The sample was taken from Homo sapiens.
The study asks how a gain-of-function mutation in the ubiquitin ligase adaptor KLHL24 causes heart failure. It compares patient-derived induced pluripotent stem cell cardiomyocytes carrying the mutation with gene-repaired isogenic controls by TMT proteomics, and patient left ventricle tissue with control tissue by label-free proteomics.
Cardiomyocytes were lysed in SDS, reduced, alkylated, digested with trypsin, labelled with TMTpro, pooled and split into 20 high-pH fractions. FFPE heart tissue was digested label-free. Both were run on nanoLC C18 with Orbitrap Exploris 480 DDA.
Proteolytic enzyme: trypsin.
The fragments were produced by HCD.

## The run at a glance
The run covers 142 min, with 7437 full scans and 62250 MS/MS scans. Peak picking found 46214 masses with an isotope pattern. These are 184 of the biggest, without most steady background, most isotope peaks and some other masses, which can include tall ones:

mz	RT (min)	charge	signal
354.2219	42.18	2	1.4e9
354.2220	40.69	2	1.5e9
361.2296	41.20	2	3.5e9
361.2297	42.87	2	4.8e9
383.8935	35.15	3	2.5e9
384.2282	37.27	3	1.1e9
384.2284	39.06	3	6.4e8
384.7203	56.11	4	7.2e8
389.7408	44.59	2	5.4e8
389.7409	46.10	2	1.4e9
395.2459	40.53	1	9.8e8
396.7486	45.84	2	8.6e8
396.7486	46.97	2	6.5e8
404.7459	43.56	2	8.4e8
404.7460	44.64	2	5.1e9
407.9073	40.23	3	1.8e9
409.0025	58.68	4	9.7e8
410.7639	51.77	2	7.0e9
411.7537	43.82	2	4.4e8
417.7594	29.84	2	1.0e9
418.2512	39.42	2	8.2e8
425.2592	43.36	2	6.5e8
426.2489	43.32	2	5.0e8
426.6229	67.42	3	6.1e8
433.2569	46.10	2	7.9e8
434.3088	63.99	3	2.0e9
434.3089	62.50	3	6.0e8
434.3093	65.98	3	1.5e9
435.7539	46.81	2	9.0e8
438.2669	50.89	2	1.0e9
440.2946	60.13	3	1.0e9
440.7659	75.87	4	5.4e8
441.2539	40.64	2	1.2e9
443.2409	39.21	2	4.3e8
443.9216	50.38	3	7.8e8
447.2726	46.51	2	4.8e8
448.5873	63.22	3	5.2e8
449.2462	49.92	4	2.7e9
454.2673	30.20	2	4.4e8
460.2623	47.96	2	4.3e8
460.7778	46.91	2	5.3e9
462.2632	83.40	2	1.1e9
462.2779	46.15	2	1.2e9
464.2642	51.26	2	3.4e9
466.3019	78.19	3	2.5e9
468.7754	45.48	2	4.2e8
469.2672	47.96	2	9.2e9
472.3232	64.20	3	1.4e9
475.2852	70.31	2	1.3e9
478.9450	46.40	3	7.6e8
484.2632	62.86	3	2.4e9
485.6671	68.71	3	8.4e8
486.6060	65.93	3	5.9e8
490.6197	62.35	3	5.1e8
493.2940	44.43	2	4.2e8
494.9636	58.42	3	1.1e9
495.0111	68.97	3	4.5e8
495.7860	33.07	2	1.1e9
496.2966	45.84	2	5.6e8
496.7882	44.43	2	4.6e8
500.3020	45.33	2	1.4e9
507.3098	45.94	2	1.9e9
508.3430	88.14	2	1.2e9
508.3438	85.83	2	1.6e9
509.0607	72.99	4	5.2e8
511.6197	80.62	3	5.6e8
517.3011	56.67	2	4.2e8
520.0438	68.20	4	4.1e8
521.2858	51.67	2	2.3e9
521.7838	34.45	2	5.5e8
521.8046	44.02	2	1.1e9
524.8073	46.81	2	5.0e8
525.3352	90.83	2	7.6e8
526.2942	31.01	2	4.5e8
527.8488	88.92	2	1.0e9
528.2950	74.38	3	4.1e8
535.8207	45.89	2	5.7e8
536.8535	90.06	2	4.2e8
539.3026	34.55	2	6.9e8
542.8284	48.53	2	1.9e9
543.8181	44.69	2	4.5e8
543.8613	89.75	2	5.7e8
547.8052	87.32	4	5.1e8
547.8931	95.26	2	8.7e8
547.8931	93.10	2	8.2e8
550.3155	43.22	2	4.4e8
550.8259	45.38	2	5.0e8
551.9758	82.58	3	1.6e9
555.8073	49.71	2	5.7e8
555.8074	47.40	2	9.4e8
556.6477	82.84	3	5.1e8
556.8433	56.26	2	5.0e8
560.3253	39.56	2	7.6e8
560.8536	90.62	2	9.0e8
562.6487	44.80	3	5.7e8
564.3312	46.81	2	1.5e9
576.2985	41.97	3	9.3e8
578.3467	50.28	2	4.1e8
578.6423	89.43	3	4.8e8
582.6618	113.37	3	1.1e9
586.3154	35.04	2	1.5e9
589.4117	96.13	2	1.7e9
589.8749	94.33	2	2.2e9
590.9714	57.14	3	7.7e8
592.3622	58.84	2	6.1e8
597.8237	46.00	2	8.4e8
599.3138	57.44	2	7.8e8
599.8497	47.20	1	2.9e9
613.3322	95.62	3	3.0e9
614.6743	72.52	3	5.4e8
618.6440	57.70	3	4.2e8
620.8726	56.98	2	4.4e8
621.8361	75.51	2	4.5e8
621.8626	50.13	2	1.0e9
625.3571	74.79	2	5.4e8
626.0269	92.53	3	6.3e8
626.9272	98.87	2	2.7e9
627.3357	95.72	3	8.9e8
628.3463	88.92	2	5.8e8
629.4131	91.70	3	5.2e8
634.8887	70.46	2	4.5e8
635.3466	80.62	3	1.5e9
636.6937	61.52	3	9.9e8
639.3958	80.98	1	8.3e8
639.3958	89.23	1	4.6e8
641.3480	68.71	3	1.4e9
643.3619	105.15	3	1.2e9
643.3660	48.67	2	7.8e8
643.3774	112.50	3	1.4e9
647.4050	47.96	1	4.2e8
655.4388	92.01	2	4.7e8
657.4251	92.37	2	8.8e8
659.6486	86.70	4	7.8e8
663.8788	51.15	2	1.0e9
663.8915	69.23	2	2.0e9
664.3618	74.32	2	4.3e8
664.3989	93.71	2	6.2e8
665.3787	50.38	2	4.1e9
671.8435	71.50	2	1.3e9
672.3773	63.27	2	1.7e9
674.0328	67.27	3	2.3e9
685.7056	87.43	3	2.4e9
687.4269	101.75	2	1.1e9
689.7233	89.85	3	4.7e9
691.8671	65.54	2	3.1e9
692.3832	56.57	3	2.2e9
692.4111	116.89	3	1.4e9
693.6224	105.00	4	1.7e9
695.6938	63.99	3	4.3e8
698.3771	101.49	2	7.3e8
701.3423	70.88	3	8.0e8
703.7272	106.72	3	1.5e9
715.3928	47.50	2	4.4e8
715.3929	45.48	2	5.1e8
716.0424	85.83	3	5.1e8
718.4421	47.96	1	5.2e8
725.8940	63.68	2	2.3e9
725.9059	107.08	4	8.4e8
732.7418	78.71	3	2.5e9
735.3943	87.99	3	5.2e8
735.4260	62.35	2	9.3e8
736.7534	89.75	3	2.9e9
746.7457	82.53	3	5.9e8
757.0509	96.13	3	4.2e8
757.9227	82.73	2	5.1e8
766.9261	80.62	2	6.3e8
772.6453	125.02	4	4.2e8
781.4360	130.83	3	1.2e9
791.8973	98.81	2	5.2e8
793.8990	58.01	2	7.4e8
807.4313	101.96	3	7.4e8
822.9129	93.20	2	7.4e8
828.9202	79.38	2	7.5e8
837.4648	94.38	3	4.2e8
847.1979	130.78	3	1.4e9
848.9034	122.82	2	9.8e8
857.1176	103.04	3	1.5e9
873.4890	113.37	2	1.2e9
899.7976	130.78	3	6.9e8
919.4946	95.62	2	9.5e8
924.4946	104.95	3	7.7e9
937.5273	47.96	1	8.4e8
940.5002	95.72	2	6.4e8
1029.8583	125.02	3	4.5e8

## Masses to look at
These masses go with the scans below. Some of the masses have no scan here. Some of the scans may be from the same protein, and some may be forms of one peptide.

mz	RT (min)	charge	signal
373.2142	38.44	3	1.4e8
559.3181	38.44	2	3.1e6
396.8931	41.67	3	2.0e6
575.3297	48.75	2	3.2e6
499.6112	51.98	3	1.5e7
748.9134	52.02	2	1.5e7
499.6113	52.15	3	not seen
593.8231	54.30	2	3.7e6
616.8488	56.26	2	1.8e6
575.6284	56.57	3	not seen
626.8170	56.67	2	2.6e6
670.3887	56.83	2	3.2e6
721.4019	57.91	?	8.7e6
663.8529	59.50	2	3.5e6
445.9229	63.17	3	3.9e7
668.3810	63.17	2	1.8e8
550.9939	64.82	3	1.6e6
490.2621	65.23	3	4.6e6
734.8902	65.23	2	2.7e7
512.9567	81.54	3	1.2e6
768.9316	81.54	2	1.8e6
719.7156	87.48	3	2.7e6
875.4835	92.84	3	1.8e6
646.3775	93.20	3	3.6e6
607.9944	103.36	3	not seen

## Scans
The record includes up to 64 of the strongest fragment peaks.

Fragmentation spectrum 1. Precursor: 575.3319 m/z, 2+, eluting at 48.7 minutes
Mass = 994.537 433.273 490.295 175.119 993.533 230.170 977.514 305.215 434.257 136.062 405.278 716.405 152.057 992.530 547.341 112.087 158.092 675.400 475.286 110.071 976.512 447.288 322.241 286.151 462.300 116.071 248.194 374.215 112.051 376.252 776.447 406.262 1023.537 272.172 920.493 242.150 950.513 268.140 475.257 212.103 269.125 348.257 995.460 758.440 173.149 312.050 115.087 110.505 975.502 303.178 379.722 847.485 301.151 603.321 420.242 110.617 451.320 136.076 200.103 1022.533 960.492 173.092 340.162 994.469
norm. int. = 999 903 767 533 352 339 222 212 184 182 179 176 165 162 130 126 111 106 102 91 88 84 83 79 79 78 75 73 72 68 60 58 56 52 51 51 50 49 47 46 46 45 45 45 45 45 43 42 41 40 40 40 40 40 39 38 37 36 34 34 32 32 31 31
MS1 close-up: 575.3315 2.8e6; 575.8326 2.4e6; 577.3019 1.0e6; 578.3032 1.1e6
Likeliest peptide: [TMTpro]-ELQTAQR (99%)
Peak identities:
y1	175.119
y2	303.178
y3	374.215
y4	475.257
y5	603.321
y6	716.405
b1	434.257
b2	547.341
b3	675.400
b4	776.447
b5	847.485
y1-NH3	158.092
y2-NH3	286.151
b4-H2O	758.440
a1	406.262
int QTA	301.151
immonium R-NH3	112.087
tag ion	305.215

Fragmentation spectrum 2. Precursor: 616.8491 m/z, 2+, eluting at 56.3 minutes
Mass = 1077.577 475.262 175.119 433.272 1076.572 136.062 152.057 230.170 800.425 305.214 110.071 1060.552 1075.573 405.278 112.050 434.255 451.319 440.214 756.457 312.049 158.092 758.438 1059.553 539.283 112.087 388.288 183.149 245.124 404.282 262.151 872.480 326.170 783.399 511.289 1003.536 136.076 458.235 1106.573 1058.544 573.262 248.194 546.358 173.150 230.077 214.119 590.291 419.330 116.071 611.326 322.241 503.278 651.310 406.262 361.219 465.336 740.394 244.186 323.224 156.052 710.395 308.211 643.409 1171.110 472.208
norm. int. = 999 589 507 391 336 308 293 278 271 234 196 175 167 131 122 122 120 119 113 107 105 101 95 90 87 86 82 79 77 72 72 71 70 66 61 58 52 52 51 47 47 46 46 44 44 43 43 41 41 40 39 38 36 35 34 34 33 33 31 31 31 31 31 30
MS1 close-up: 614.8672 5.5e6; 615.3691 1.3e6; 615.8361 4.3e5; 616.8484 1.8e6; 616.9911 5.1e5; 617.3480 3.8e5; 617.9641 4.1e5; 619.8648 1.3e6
Likeliest peptide: [TMTpro]-QPIDNVSR (99%)
Peak identities:
y1	175.119
y2	262.151
y3	361.219
y4	475.262
y5	590.291
y7	800.425
b1	433.272
b3	643.409
b4	758.438
b5	872.480
y1-NH3	158.092
y2-NH3	245.124
y4-NH3	458.235
y5-NH3	573.262
y7-NH3	783.399
a1	405.278
int PID	326.170
int PIDN	440.214
int PIDNV	539.283
immonium R-NH3	112.087
tag ion	305.214

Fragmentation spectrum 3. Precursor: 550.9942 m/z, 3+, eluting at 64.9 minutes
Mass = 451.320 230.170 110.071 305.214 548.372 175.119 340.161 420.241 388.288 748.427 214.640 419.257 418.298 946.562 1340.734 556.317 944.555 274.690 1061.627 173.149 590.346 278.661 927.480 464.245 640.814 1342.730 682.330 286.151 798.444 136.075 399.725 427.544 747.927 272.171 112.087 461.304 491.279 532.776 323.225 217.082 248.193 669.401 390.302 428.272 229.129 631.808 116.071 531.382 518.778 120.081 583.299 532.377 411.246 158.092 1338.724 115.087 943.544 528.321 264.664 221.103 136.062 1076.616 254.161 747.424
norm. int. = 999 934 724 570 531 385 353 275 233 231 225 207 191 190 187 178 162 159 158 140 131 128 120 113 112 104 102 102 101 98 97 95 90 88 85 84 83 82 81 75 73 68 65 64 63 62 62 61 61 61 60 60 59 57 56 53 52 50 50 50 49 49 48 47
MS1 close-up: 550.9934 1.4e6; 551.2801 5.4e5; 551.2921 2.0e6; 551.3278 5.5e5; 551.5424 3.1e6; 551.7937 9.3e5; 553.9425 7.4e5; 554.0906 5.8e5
Likeliest peptide: [TMTpro]-DAVPEEVK[TMTpro]R (95%)
Peak identities:
y1	175.119
y6	1061.627
y8+++	411.246
b1	420.241
b2	491.279
b3	590.346
y1-NH3	158.092
y5-H2O	946.562
b6-H2O	927.480
immonium R-NH3	112.087
tag ion	305.214

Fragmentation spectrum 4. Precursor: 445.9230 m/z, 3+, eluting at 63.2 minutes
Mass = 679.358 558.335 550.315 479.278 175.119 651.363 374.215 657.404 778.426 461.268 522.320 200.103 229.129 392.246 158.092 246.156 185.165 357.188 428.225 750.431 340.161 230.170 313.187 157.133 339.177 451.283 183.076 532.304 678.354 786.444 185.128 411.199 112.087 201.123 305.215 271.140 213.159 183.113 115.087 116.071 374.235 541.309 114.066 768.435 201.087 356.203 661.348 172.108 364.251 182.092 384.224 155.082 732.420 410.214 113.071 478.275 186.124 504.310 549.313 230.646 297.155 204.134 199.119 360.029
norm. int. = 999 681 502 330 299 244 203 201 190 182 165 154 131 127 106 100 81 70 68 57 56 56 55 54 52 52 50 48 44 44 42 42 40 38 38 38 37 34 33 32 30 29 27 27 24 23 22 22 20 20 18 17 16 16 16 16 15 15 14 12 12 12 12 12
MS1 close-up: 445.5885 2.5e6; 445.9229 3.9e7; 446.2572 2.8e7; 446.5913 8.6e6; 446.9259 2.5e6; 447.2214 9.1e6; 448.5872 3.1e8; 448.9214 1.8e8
Likeliest peptide: [TMTpro]-SSAEVIAQAR (99%)
Peak identities:
y1	175.119
y2	246.156
y3	374.215
y5	558.335
y6	657.404
y7	786.444
b1	392.246
b2	479.278
b3	550.315
b4	679.358
b5	778.426
y1-NH3	158.092
y2-NH3	229.129
y3-H2O	356.203
y3-NH3	357.188
y4-NH3	428.225
y5-NH3	541.309
y7-H2O	768.435
b2-H2O	461.268
b3-H2O	532.304
b4-H2O	661.348
a1	364.251
a2	451.283
a3	522.320
a4	651.363
a5	750.431
int IA-CO	157.133
int AQ-CO	172.108
int AE-H2O	183.076
int IA	185.128
int VI-CO	185.165
int AQ	200.103
int AE	201.087
int VI	213.159
int AQA	271.140
int IAQ	313.187
int IAQA	384.224
immonium R-NH3	112.087
tag ion	305.215

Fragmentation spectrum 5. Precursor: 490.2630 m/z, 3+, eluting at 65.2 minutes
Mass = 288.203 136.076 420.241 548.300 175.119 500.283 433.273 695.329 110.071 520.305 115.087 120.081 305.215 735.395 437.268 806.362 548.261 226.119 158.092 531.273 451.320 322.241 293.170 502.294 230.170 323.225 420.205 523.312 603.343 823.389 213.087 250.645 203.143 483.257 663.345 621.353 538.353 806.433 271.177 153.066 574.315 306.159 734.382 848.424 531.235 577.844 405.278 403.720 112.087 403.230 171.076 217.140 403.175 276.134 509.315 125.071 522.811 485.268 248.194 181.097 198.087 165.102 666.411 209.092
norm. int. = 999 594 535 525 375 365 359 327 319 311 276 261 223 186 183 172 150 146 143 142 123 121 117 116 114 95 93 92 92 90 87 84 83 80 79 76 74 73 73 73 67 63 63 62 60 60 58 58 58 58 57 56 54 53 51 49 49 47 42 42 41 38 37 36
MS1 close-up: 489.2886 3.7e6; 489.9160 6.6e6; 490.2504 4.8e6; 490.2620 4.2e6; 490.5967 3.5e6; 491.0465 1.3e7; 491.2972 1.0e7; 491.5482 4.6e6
Likeliest peptide: [TMTpro]-QSTNAYPDLR (99%)
Peak identities:
y1	175.119
y2	288.203
y3	403.230
y4	500.283
y4++	250.645
y5	663.345
y6	734.382
y7	848.424
b1	433.273
b2	520.305
b3	621.353
b4	735.395
b5	806.433
y1-NH3	158.092
y2-NH3	271.177
y4-NH3	483.257
b2-H2O	502.294
b3-H2O	603.343
a1	405.278
int PD	213.087
immonium R-NH3	112.087
immonium Y	136.076
tag ion	305.215
Likely interfering peptide: [TMTpro]-DQPQFQNMR, charge 3, m/z 489.92; its peaks: y2 306.159, y3 420.205, y4 548.261, b2 548.300, y5 695.329, y6 823.389

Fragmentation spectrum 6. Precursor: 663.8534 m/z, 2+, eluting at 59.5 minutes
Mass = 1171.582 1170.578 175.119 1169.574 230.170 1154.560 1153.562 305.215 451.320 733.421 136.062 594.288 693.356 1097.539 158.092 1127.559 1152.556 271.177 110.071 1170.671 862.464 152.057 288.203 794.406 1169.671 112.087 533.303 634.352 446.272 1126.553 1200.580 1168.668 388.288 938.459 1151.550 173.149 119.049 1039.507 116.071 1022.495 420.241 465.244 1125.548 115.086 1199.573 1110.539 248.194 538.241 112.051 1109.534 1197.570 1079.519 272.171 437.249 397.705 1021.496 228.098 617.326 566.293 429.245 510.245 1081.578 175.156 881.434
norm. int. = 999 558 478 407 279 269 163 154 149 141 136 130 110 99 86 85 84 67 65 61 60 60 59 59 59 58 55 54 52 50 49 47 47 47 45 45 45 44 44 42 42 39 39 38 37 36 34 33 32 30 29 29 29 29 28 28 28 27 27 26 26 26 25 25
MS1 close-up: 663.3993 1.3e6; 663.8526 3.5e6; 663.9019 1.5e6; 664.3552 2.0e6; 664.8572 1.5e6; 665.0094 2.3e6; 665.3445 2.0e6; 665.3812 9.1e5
Likeliest peptide: [TMTpro]-C[Carbamidomethyl]EVTSGTLR (99%)
Peak identities:
y1	175.119
y2	288.203
y4	446.272
y5	533.303
y6	634.352
y7	733.421
y8	862.464
b1	465.244
b2	594.288
b3	693.356
b4	794.406
b5	881.434
b6	938.459
b7	1039.507
y1-NH3	158.092
y2-NH3	271.177
y4-NH3	429.245
y6-NH3	617.326
b7-H2O	1021.496
a1	437.249
a2	566.293
immonium R-NH3	112.087
tag ion	305.215

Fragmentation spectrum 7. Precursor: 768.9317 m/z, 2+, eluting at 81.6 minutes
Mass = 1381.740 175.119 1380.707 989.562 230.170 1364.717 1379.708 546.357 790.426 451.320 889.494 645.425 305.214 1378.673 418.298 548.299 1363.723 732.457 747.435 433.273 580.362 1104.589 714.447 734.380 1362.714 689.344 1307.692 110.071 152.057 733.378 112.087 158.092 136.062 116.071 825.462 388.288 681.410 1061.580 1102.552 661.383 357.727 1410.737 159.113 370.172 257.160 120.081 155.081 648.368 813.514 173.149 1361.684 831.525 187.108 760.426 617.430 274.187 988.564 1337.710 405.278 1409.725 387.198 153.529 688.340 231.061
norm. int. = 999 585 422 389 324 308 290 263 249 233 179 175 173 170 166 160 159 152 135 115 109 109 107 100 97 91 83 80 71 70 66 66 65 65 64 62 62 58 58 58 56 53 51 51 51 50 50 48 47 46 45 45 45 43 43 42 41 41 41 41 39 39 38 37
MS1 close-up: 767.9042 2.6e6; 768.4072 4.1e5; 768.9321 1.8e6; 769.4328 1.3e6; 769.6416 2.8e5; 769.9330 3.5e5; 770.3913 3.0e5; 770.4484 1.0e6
Likeliest peptide: [TMTpro]-QDLEVVSSTVR (99%)
Peak identities:
y1	175.119
y2	274.187
y6	648.368
y7	747.435
y9	989.562
y10	1104.589
b1	433.273
b2	548.299
b3	661.383
b4	790.426
b5	889.494
b6	988.564
y1-NH3	158.092
y2-NH3	257.160
a1	405.278
immonium R-NH3	112.087
tag ion	305.214

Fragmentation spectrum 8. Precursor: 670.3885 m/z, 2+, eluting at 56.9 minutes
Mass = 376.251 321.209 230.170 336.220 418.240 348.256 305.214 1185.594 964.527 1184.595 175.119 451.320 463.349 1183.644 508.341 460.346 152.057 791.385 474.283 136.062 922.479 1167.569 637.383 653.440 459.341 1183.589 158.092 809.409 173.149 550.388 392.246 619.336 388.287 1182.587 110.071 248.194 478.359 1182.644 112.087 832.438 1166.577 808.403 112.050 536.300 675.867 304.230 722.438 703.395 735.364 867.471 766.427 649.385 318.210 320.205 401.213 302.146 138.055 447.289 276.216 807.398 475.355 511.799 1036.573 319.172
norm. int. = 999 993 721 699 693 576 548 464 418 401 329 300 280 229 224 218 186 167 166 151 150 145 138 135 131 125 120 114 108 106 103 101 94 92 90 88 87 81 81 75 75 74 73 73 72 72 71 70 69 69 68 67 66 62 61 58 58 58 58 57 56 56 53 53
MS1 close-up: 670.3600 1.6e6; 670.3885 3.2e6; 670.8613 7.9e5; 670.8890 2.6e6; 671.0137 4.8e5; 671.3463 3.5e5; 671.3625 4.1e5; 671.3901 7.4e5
Likeliest peptide: [TMTpro]-APTEEGK[TMTpro] (99%)
Peak identities:
y1	451.320
y2	508.341
y3	637.383
y4	766.427
y5	867.471
y6	964.527
b1	376.251
b4	703.395
b5	832.438
a1	348.256
tag ion	305.214
Likely interfering peptide: [TMTpro]-SSGLGTDVGSR, charge 2, m/z 670.36; its peaks: y1 175.119, y3 319.172, y4 418.240, b3 536.300, b4 649.385, b7 922.479

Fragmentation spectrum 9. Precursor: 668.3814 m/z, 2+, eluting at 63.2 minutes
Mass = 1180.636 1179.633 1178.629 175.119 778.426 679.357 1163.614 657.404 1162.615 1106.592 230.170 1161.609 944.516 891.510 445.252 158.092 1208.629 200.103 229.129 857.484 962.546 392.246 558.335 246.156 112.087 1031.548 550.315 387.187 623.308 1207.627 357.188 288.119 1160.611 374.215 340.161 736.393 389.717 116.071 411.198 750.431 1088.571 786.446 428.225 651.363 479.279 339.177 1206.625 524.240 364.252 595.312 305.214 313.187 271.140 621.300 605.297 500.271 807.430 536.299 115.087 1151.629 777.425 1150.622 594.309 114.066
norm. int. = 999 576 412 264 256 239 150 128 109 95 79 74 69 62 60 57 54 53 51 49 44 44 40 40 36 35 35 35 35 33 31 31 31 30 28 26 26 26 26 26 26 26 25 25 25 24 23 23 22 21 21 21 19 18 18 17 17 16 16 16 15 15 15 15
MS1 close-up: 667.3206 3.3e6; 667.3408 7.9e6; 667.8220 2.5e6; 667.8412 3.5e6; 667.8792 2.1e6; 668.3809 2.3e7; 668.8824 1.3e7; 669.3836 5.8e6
Same neutral mass as scan 4, at another charge and at about the same time. Recurring here: that scan's b4, b5, y1, y2, y3, y5, y6 and y7.
Likeliest peptide: [TMTpro]-SSAEVIAQAR (99%)
Peak identities:
y1	175.119
y2	246.156
y3	374.215
y4	445.252
y5	558.335
y6	657.404
y7	786.446
y8	857.484
y9	944.516
b1	392.246
b2	479.279
b3	550.315
b4	679.357
b5	778.426
b6	891.510
b7	962.546
y1-NH3	158.092
y2-NH3	229.129
y3-NH3	357.188
y4-NH3	428.225
a1	364.252
a4	651.363
a5	750.431
int AQA	271.140
int SAE	288.119
int IAQ	313.187
int SAEV	387.187
immonium R-NH3	112.087
tag ion	305.214

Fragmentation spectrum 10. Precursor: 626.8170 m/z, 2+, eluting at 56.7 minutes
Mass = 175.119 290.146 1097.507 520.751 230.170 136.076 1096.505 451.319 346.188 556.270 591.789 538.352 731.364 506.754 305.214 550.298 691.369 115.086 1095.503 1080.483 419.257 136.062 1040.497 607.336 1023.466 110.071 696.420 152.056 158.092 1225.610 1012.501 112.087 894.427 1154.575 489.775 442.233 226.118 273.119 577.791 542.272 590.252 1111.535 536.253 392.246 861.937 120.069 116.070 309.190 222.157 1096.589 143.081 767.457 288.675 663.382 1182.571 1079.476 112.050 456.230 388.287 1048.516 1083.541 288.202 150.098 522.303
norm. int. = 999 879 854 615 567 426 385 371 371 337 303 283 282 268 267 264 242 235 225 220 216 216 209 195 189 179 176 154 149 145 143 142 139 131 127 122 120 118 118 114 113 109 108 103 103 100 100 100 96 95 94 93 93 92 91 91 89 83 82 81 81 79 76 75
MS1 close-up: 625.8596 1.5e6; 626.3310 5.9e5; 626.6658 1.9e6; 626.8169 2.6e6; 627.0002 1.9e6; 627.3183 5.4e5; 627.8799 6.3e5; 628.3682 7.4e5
Likeliest peptide: [TMTpro]-NMIGQDDR (98%)
Peak identities:
y1	175.119
y2	290.146
y5	590.252
b1	419.257
b2	550.298
b3	663.382
y1-NH3	158.092
y2-NH3	273.119
a2	522.303
immonium R-NH3	112.087
tag ion	305.214

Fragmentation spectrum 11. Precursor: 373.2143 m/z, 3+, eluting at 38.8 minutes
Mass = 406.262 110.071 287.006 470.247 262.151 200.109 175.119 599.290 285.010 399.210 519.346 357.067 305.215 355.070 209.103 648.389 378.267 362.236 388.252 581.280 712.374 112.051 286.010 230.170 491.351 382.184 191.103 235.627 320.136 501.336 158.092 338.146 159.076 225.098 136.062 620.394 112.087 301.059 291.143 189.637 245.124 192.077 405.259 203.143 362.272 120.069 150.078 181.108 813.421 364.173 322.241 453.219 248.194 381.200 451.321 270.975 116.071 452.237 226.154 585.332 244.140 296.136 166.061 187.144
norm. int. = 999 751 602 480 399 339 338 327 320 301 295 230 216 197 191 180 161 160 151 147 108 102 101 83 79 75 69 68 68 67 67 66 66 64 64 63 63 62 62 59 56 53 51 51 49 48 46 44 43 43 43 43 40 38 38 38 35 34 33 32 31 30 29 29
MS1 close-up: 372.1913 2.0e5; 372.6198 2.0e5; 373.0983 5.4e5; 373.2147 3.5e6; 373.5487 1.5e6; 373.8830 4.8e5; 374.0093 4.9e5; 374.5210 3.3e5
Likeliest peptide: [TMTpro]-TIEAHSR (99%)
Peak identities:
y1	175.119
y2	262.151
y3	399.210
y3++	200.109
y4	470.247
y4++	235.627
y5	599.290
y6	712.374
b1	406.262
b2	519.346
b3	648.389
y1-NH3	158.092
y2-H2O	244.140
y2-NH3	245.124
y3-H2O	381.200
y3-NH3	382.184
y3-H2O++	191.103
y4-H2O	452.237
y4-NH3	453.219
y5-H2O	581.280
y5-H2O++	291.143
b2-H2O	501.336
a1	378.267
a2	491.351
a3	620.394
int AH-CO	181.108
int AH	209.103
int HS	225.098
int AHS	296.136
int EAH-H2O	320.136
int EAH	338.146
immonium H	110.071
immonium R-NH3	112.087
tag ion	305.215

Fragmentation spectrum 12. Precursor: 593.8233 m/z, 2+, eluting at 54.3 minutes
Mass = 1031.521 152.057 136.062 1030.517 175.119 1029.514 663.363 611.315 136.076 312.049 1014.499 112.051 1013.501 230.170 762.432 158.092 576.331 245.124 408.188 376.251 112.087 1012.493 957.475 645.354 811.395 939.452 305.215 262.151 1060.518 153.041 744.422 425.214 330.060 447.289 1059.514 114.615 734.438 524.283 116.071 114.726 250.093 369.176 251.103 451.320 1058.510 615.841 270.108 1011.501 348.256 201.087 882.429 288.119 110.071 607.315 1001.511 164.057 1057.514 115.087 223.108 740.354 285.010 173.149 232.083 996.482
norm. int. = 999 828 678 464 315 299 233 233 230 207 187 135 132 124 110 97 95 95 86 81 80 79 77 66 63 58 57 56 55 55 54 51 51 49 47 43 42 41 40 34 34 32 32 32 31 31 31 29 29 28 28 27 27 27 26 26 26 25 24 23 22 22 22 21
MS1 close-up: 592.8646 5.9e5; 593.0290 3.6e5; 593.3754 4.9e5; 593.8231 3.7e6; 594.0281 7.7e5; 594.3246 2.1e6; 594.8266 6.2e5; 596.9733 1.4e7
Likeliest peptide: [TMTpro]-AAESVYSR (99%)
Peak identities:
y1	175.119
y2	262.151
y3	425.214
y4	524.283
y5	611.315
y6	740.354
y7	811.395
b1	376.251
b2	447.289
b3	576.331
b4	663.363
b5	762.432
y1-NH3	158.092
y2-NH3	245.124
y3-NH3	408.188
b4-H2O	645.354
b5-H2O	744.422
a1	348.256
a5	734.438
int AES-H2O	270.108
int AES	288.119
immonium R-NH3	112.087
immonium Y	136.076
tag ion	305.215

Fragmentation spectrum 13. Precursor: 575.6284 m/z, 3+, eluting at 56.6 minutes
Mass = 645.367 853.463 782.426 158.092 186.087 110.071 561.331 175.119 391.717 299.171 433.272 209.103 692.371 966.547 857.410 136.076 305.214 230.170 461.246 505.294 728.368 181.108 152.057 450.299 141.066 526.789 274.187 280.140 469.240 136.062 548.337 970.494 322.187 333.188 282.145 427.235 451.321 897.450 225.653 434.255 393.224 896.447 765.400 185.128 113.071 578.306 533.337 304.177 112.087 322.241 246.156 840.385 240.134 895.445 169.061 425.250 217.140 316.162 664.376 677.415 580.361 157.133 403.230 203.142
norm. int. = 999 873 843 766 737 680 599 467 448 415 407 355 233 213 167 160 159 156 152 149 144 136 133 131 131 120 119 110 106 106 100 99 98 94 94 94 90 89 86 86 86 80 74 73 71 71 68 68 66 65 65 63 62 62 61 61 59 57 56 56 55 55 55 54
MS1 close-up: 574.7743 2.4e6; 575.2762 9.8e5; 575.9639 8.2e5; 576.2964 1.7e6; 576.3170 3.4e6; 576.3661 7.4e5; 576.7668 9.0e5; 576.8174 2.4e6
Likeliest peptide: no confident match

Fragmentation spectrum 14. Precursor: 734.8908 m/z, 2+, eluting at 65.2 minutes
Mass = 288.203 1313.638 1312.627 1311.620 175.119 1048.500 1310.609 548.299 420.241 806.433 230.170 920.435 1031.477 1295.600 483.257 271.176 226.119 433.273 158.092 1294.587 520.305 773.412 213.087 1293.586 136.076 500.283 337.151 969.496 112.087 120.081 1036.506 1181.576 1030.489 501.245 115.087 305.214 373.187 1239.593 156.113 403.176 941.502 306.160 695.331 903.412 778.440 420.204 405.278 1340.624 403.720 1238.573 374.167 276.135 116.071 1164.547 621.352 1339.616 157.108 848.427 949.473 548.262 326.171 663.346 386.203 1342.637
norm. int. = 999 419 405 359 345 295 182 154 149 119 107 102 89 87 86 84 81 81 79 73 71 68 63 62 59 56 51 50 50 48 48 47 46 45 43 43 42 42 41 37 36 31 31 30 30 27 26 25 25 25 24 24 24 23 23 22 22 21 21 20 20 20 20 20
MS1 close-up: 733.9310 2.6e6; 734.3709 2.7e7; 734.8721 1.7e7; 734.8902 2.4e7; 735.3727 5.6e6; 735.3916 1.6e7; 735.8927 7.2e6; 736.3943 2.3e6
The same neutral mass as scan 5, in a different charge state and at about the same time. Shared peaks include that scan's b2, b3, b5, y1, y2, y4, y5 and y7.
Likeliest peptide: [TMTpro]-QSTNAYPDLR (99%)
Peak identities:
y1	175.119
y2	288.203
y4	500.283
y5	663.346
y7	848.427
y8	949.473
y9	1036.506
b1	433.273
b2	520.305
b3	621.352
b5	806.433
b6	969.496
b8	1181.576
y1-H2O	157.108
y1-NH3	158.092
y2-NH3	271.176
y3-NH3	386.203
y4-NH3	483.257
b8-NH3	1164.547
a1	405.278
a5	778.440
a6	941.502
int PDL	326.171
int STNA	374.167
immonium R-NH3	112.087
immonium Y	136.076
tag ion	305.214
Likely interfering peptide: [TMTpro]-DQPQFQNMR, charge 2, m/z 734.37; its peaks: y2 306.160, y3 420.204, y4 548.262, b2 548.299, y5 695.331, b4 773.412, y7 920.435, y8 1048.500

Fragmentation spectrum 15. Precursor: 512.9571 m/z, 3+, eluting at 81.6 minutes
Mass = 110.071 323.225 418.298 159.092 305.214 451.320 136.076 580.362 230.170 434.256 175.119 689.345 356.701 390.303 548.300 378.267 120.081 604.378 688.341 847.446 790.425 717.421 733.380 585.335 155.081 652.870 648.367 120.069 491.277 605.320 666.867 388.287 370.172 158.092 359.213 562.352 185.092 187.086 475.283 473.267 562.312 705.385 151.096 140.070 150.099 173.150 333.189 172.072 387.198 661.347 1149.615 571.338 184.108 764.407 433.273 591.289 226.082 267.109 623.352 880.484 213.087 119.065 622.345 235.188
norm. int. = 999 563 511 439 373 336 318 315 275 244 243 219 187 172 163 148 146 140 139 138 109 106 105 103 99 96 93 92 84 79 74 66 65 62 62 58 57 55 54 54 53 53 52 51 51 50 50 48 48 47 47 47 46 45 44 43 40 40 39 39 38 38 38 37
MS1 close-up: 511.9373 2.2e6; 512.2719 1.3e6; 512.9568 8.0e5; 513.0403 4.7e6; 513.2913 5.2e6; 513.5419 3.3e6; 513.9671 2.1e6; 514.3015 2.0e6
Same neutral mass as scan 7, in a different charge state and at about the same time. Shared peaks include that scan's b1, b2, b4, y1 and y6.
Likeliest peptide: [TMTpro]-QDLEVVSSTVR (90%)
Peak identities:
y1	175.119
y6	648.367
b1	433.273
b2	548.300
b4	790.425
y1-NH3	158.092
tag ion	305.214
Likely interfering peptide: [TMTpro]-EGNQIPGFPDR, charge 3, m/z 511.94; its peaks: y3 387.198, b2 491.277, y5 591.289, b3 605.320, y6 688.341, b4 733.380

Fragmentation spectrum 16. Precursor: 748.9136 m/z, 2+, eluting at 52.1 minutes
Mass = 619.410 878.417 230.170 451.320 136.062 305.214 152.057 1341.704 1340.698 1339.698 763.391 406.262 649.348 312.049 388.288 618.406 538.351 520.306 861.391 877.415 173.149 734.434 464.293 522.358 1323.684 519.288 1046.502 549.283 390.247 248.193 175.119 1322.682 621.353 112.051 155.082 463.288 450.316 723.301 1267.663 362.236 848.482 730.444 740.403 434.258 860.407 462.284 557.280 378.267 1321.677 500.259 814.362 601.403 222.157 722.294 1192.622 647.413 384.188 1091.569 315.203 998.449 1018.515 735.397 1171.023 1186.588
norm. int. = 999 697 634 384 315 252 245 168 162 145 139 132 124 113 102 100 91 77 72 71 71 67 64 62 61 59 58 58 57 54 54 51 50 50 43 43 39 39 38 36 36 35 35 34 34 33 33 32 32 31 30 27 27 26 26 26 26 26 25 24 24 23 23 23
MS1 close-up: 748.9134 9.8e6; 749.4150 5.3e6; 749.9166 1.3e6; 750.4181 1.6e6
Likeliest peptide: [TMTpro]-TNENDPAK[TMTpro] (99%)
Peak identities:
y1	451.320
y2	522.358
y3	619.410
y4	734.434
y5	848.482
y7	1091.569
b1	406.262
b2	520.306
b3	649.348
b4	763.391
b5	878.417
b7	1046.502
y3-H2O	601.403
b5-H2O	860.407
b5-NH3	861.391
a1	378.267
a3	621.353
a4	735.397
a7	1018.515
precursor-NH3++	740.403
tag ion	305.214

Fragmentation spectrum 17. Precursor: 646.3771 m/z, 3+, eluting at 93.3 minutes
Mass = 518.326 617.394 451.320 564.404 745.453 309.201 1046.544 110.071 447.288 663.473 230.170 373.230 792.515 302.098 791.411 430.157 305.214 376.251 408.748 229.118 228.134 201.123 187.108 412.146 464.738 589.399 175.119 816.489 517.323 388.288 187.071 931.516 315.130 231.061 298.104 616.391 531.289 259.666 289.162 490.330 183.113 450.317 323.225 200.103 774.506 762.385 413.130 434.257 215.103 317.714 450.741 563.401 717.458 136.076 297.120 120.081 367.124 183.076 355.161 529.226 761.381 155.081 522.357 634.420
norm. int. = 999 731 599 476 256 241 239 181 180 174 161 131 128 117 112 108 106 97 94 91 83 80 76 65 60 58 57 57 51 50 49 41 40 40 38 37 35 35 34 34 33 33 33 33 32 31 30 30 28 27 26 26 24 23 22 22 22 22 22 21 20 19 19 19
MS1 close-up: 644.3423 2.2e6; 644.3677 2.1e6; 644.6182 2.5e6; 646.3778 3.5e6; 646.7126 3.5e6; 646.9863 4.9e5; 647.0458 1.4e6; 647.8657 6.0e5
Likeliest peptide: [TMTpro]-AAAVQADDVEVLK[TMTpro] (99%)
Peak identities:
y1	451.320
y2	564.404
y3	663.473
y4	792.515
b1	376.251
b2	447.288
b3	518.326
b4	617.394
b5	745.453
b6	816.489
b7	931.516
b8	1046.544
y4-H2O	774.506
a3	490.330
a4	589.399
a5	717.458
int AD	187.071
int DV-CO	187.108
int QA	200.103
int VE-CO	201.123
int DV	215.103
int VQ	228.134
int VE	229.118
int DD	231.061
int ADD	302.098
int QAD	315.130
int QADD	430.157
tag ion	305.214

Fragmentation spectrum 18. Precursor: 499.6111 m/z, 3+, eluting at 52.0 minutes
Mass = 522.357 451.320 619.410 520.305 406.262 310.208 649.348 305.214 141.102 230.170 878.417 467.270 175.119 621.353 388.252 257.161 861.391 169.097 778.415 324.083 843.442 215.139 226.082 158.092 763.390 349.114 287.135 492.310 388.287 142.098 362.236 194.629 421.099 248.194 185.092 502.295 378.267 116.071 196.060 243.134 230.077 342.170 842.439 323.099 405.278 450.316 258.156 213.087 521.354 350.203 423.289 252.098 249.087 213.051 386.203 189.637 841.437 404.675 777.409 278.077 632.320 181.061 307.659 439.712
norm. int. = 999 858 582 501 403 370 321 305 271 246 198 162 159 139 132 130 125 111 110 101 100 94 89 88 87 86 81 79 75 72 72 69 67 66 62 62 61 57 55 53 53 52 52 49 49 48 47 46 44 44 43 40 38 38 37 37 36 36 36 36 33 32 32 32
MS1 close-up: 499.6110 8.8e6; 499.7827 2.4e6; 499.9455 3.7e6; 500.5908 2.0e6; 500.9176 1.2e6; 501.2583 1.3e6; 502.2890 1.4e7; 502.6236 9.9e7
Same neutral mass as scan 16, at another charge and at about the same time. The peaks in common include scan 16's b1, b2, b3, b4, b5, y1, y2 and y3.
Likeliest peptide: [TMTpro]-TNENDPAK[TMTpro] (99%)
Peak identities:
y1	451.320
y2	522.357
y3	619.410
y3++	310.208
b1	406.262
b2	520.305
b3	649.348
b4	763.390
b5	878.417
b2-H2O	502.295
b3-NH3	632.320
b5-NH3	861.391
a1	378.267
a2	492.310
a3	621.353
int PA-CO	141.102
int PA	169.097
int DP-CO	185.092
int DP	213.087
int ND	230.077
tag ion	305.214

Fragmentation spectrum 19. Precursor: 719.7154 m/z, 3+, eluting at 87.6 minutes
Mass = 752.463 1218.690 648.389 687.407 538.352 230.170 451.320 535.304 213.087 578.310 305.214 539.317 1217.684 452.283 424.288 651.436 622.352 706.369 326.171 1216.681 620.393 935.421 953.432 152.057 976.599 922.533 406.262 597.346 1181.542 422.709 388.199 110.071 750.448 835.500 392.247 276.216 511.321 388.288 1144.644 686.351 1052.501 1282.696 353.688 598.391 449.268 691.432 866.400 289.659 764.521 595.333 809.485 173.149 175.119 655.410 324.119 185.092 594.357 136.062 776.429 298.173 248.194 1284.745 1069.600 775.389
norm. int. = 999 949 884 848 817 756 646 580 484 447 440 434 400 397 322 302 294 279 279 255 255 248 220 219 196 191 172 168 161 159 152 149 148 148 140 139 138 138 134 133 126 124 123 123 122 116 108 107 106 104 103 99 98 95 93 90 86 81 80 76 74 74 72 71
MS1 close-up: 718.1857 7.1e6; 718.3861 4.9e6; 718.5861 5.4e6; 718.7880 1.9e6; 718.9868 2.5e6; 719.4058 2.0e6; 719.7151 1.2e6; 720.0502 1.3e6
Likeliest peptide: [TMTpro]-SGEQC[Carbamidomethyl]SVEPDLISK[TMTpro] (99%)
Peak identities:
y1	451.320
y2	538.352
y3	651.436
y4	764.521
y6	976.599
b1	392.247
b2	449.268
b3	578.310
b4	706.369
b5	866.400
b6	953.432
b7	1052.501
b8	1181.542
b6-H2O	935.421
int VEP	326.171
tag ion	305.214

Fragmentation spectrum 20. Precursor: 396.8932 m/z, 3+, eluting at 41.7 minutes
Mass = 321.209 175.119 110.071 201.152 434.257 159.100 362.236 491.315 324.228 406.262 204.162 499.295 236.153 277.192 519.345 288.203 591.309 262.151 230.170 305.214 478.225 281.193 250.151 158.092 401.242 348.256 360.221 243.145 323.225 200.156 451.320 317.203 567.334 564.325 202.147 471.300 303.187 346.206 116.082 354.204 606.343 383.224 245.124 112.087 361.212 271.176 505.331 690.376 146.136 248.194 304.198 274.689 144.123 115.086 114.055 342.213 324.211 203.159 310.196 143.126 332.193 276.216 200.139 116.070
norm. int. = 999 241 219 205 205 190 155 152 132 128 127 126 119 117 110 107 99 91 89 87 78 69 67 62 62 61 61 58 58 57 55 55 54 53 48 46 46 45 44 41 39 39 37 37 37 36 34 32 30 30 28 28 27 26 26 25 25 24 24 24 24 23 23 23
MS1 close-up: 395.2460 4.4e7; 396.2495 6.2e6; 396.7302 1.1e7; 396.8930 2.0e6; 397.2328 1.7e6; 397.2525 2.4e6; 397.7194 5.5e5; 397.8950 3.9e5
Likeliest peptide: [TMTpro]-GHVISESR (99%)
Peak identities:
y1	175.119
y2	262.151
y4	478.225
y5	591.309
y6	690.376
b1	362.236
b2	499.295
b2++	250.151
y1-NH3	158.092
y2-NH3	245.124
a2	471.300
immonium H	110.071
immonium R-NH3	112.087
tag ion	305.214

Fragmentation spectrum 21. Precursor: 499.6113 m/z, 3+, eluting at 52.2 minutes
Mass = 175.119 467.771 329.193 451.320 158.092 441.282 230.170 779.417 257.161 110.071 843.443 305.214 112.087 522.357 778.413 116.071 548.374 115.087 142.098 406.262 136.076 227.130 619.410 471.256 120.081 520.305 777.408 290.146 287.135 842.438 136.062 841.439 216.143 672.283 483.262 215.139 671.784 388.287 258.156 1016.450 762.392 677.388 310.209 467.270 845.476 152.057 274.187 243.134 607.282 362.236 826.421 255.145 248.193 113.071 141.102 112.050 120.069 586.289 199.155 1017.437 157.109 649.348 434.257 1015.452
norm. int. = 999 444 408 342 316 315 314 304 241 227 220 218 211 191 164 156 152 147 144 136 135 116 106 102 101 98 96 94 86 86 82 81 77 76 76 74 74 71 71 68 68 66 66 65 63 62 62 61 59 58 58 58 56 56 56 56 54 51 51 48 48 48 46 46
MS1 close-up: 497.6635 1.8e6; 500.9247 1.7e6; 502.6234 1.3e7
The same neutral mass as scan 16, in a different charge state and at about the same time. The peaks in common include scan 16's b1, b2, b3, y1, y2 and y3.
Likeliest peptide: [TMTpro]-TNENDPAK[TMTpro] (90%)
Peak identities:
y1	451.320
y2	522.357
y3	619.410
y3++	310.209
b1	406.262
b2	520.305
b3	649.348
tag ion	305.214

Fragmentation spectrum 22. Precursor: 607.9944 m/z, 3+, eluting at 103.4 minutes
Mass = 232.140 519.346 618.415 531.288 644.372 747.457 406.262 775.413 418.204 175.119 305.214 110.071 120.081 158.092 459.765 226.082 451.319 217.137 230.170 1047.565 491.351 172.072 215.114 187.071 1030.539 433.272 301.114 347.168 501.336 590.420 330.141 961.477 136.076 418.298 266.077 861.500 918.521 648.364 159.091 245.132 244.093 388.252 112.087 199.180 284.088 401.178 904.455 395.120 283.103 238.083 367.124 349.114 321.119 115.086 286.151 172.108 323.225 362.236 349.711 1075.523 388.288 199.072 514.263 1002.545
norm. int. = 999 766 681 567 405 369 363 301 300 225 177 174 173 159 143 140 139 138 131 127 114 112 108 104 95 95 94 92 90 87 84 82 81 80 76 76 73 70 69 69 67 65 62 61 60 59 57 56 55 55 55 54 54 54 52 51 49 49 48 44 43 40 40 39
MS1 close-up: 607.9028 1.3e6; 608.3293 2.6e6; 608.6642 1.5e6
Likeliest peptide: [TMTpro]-TLVENGEMILADGR (99%)
Peak identities:
y1	175.119
y2	232.140
y3	347.168
y4	418.204
y5	531.288
y6	644.372
y7	775.413
y8	904.455
y9	961.477
y10	1075.523
b1	406.262
b2	519.346
b3	618.415
b4	747.457
b5	861.500
b6	918.521
b7	1047.565
y1-NH3	158.092
y2-NH3	215.114
y3-NH3	330.141
y4-NH3	401.178
y5-NH3	514.263
b2-H2O	501.336
b7-NH3	1030.539
a2	491.351
a3	590.420
int NG	172.072
int GE	187.071
int MI-CO	217.137
int EN-H2O	226.082
int EN	244.093
int MI	245.132
int ENG-H2O	283.103
int ENG	301.114
immonium R-NH3	112.087
tag ion	305.214

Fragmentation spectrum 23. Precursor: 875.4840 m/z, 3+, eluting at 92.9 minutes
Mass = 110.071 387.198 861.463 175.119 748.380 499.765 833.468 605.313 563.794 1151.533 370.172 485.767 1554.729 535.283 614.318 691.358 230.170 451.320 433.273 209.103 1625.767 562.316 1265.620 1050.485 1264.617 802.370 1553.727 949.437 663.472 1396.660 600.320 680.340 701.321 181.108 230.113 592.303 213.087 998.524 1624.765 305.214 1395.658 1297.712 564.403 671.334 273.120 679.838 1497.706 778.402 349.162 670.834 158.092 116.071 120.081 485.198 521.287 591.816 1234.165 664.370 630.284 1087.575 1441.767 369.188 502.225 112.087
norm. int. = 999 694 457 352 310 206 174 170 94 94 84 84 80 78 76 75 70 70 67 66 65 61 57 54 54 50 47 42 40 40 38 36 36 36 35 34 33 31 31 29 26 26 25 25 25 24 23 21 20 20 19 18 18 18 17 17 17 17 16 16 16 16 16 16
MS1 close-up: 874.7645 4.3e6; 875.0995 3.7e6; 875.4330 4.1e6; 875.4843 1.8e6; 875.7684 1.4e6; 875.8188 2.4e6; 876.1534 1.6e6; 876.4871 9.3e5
Likeliest peptide: [TMTpro]-ESTEK[TMTpro]GSPLGEVVEQGITR (90%)
Peak identities:
y1	175.119
y10	1087.575
y12	1297.712
y14	1441.767
b2	521.287
b7++	664.370
y1-NH3	158.092
y10-H2O++	535.283
immonium R-NH3	112.087
tag ion	305.214

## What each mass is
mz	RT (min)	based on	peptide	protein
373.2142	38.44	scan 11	[TMTpro]-TIEAHSR	DPYSL2
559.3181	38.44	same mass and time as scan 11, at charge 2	[TMTpro]-TIEAHSR	DPYSL2
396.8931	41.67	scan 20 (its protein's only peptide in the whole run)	[TMTpro]-GHVISESR	FBXO40 (rests on one peptide)
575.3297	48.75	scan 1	[TMTpro]-ELQTAQR	INTS1
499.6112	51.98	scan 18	[TMTpro]-TNENDPAK[TMTpro]	DAP3
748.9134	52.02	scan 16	[TMTpro]-TNENDPAK[TMTpro]	DAP3
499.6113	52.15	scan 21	[TMTpro]-TNENDPAK[TMTpro]	DAP3
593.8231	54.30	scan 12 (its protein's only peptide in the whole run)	[TMTpro]-AAESVYSR	ATP6V0A2 (rests on one peptide)
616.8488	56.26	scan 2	[TMTpro]-QPIDNVSR	INTS1
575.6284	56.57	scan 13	unassigned	-
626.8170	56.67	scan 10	[TMTpro]-NMIGQDDR	VWA8
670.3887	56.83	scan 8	[TMTpro]-APTEEGK[TMTpro]	DAP3
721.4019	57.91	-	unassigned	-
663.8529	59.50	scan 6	[TMTpro]-C[Carbamidomethyl]EVTSGTLR	VWA8
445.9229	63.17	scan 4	[TMTpro]-SSAEVIAQAR	DPYSL2
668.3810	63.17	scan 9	[TMTpro]-SSAEVIAQAR	DPYSL2
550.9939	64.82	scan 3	[TMTpro]-DAVPEEVK[TMTpro]R	VWA8
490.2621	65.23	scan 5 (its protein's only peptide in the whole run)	[TMTpro]-QSTNAYPDLR	PROS1 (rests on one peptide)
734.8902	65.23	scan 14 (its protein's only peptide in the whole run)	[TMTpro]-QSTNAYPDLR	PROS1 (rests on one peptide)
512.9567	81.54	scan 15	[TMTpro]-QDLEVVSSTVR	INTS1
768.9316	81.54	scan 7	[TMTpro]-QDLEVVSSTVR	INTS1
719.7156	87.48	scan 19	[TMTpro]-SGEQC[Carbamidomethyl]SVEPDLISK[TMTpro]	INTS1
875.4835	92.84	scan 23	[TMTpro]-ESTEK[TMTpro]GSPLGEVVEQGITR	DAP3
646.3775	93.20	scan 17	[TMTpro]-AAAVQADDVEVLK[TMTpro]	INTS1
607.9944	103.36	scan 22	[TMTpro]-TLVENGEMILADGR	VWA8

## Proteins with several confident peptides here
- Scans 1, 2, 7, 15, 17 and 19: 5 peptides of Integrator complex subunit 1 (INTS1, Q8N201). These scans cover residues 341-348, 683-695, 795-801, 1512-1522 and 1530-1543 of its 2190 residues.
- Scans 3, 6, 10 and 22: 4 peptides of von Willebrand factor A domain-containing protein 8 (VWA8, A3KMH1). These scans cover residues 724-732, 862-875, 1527-1534 and 1605-1613 of its 1905 residues.
- Scans 4, 9 and 11: 2 peptides of Dihydropyrimidinase-related protein 2 (DPYSL2, Q16555). These scans cover residues 57-63 and 259-268 of its 572 residues.
- Scans 8, 16, 18, 21 and 23: 3 peptides of Small ribosomal subunit protein mS29 (DAP3, P51398). These scans cover residues 51-58, 214-232 and 371-377 of its 398 residues.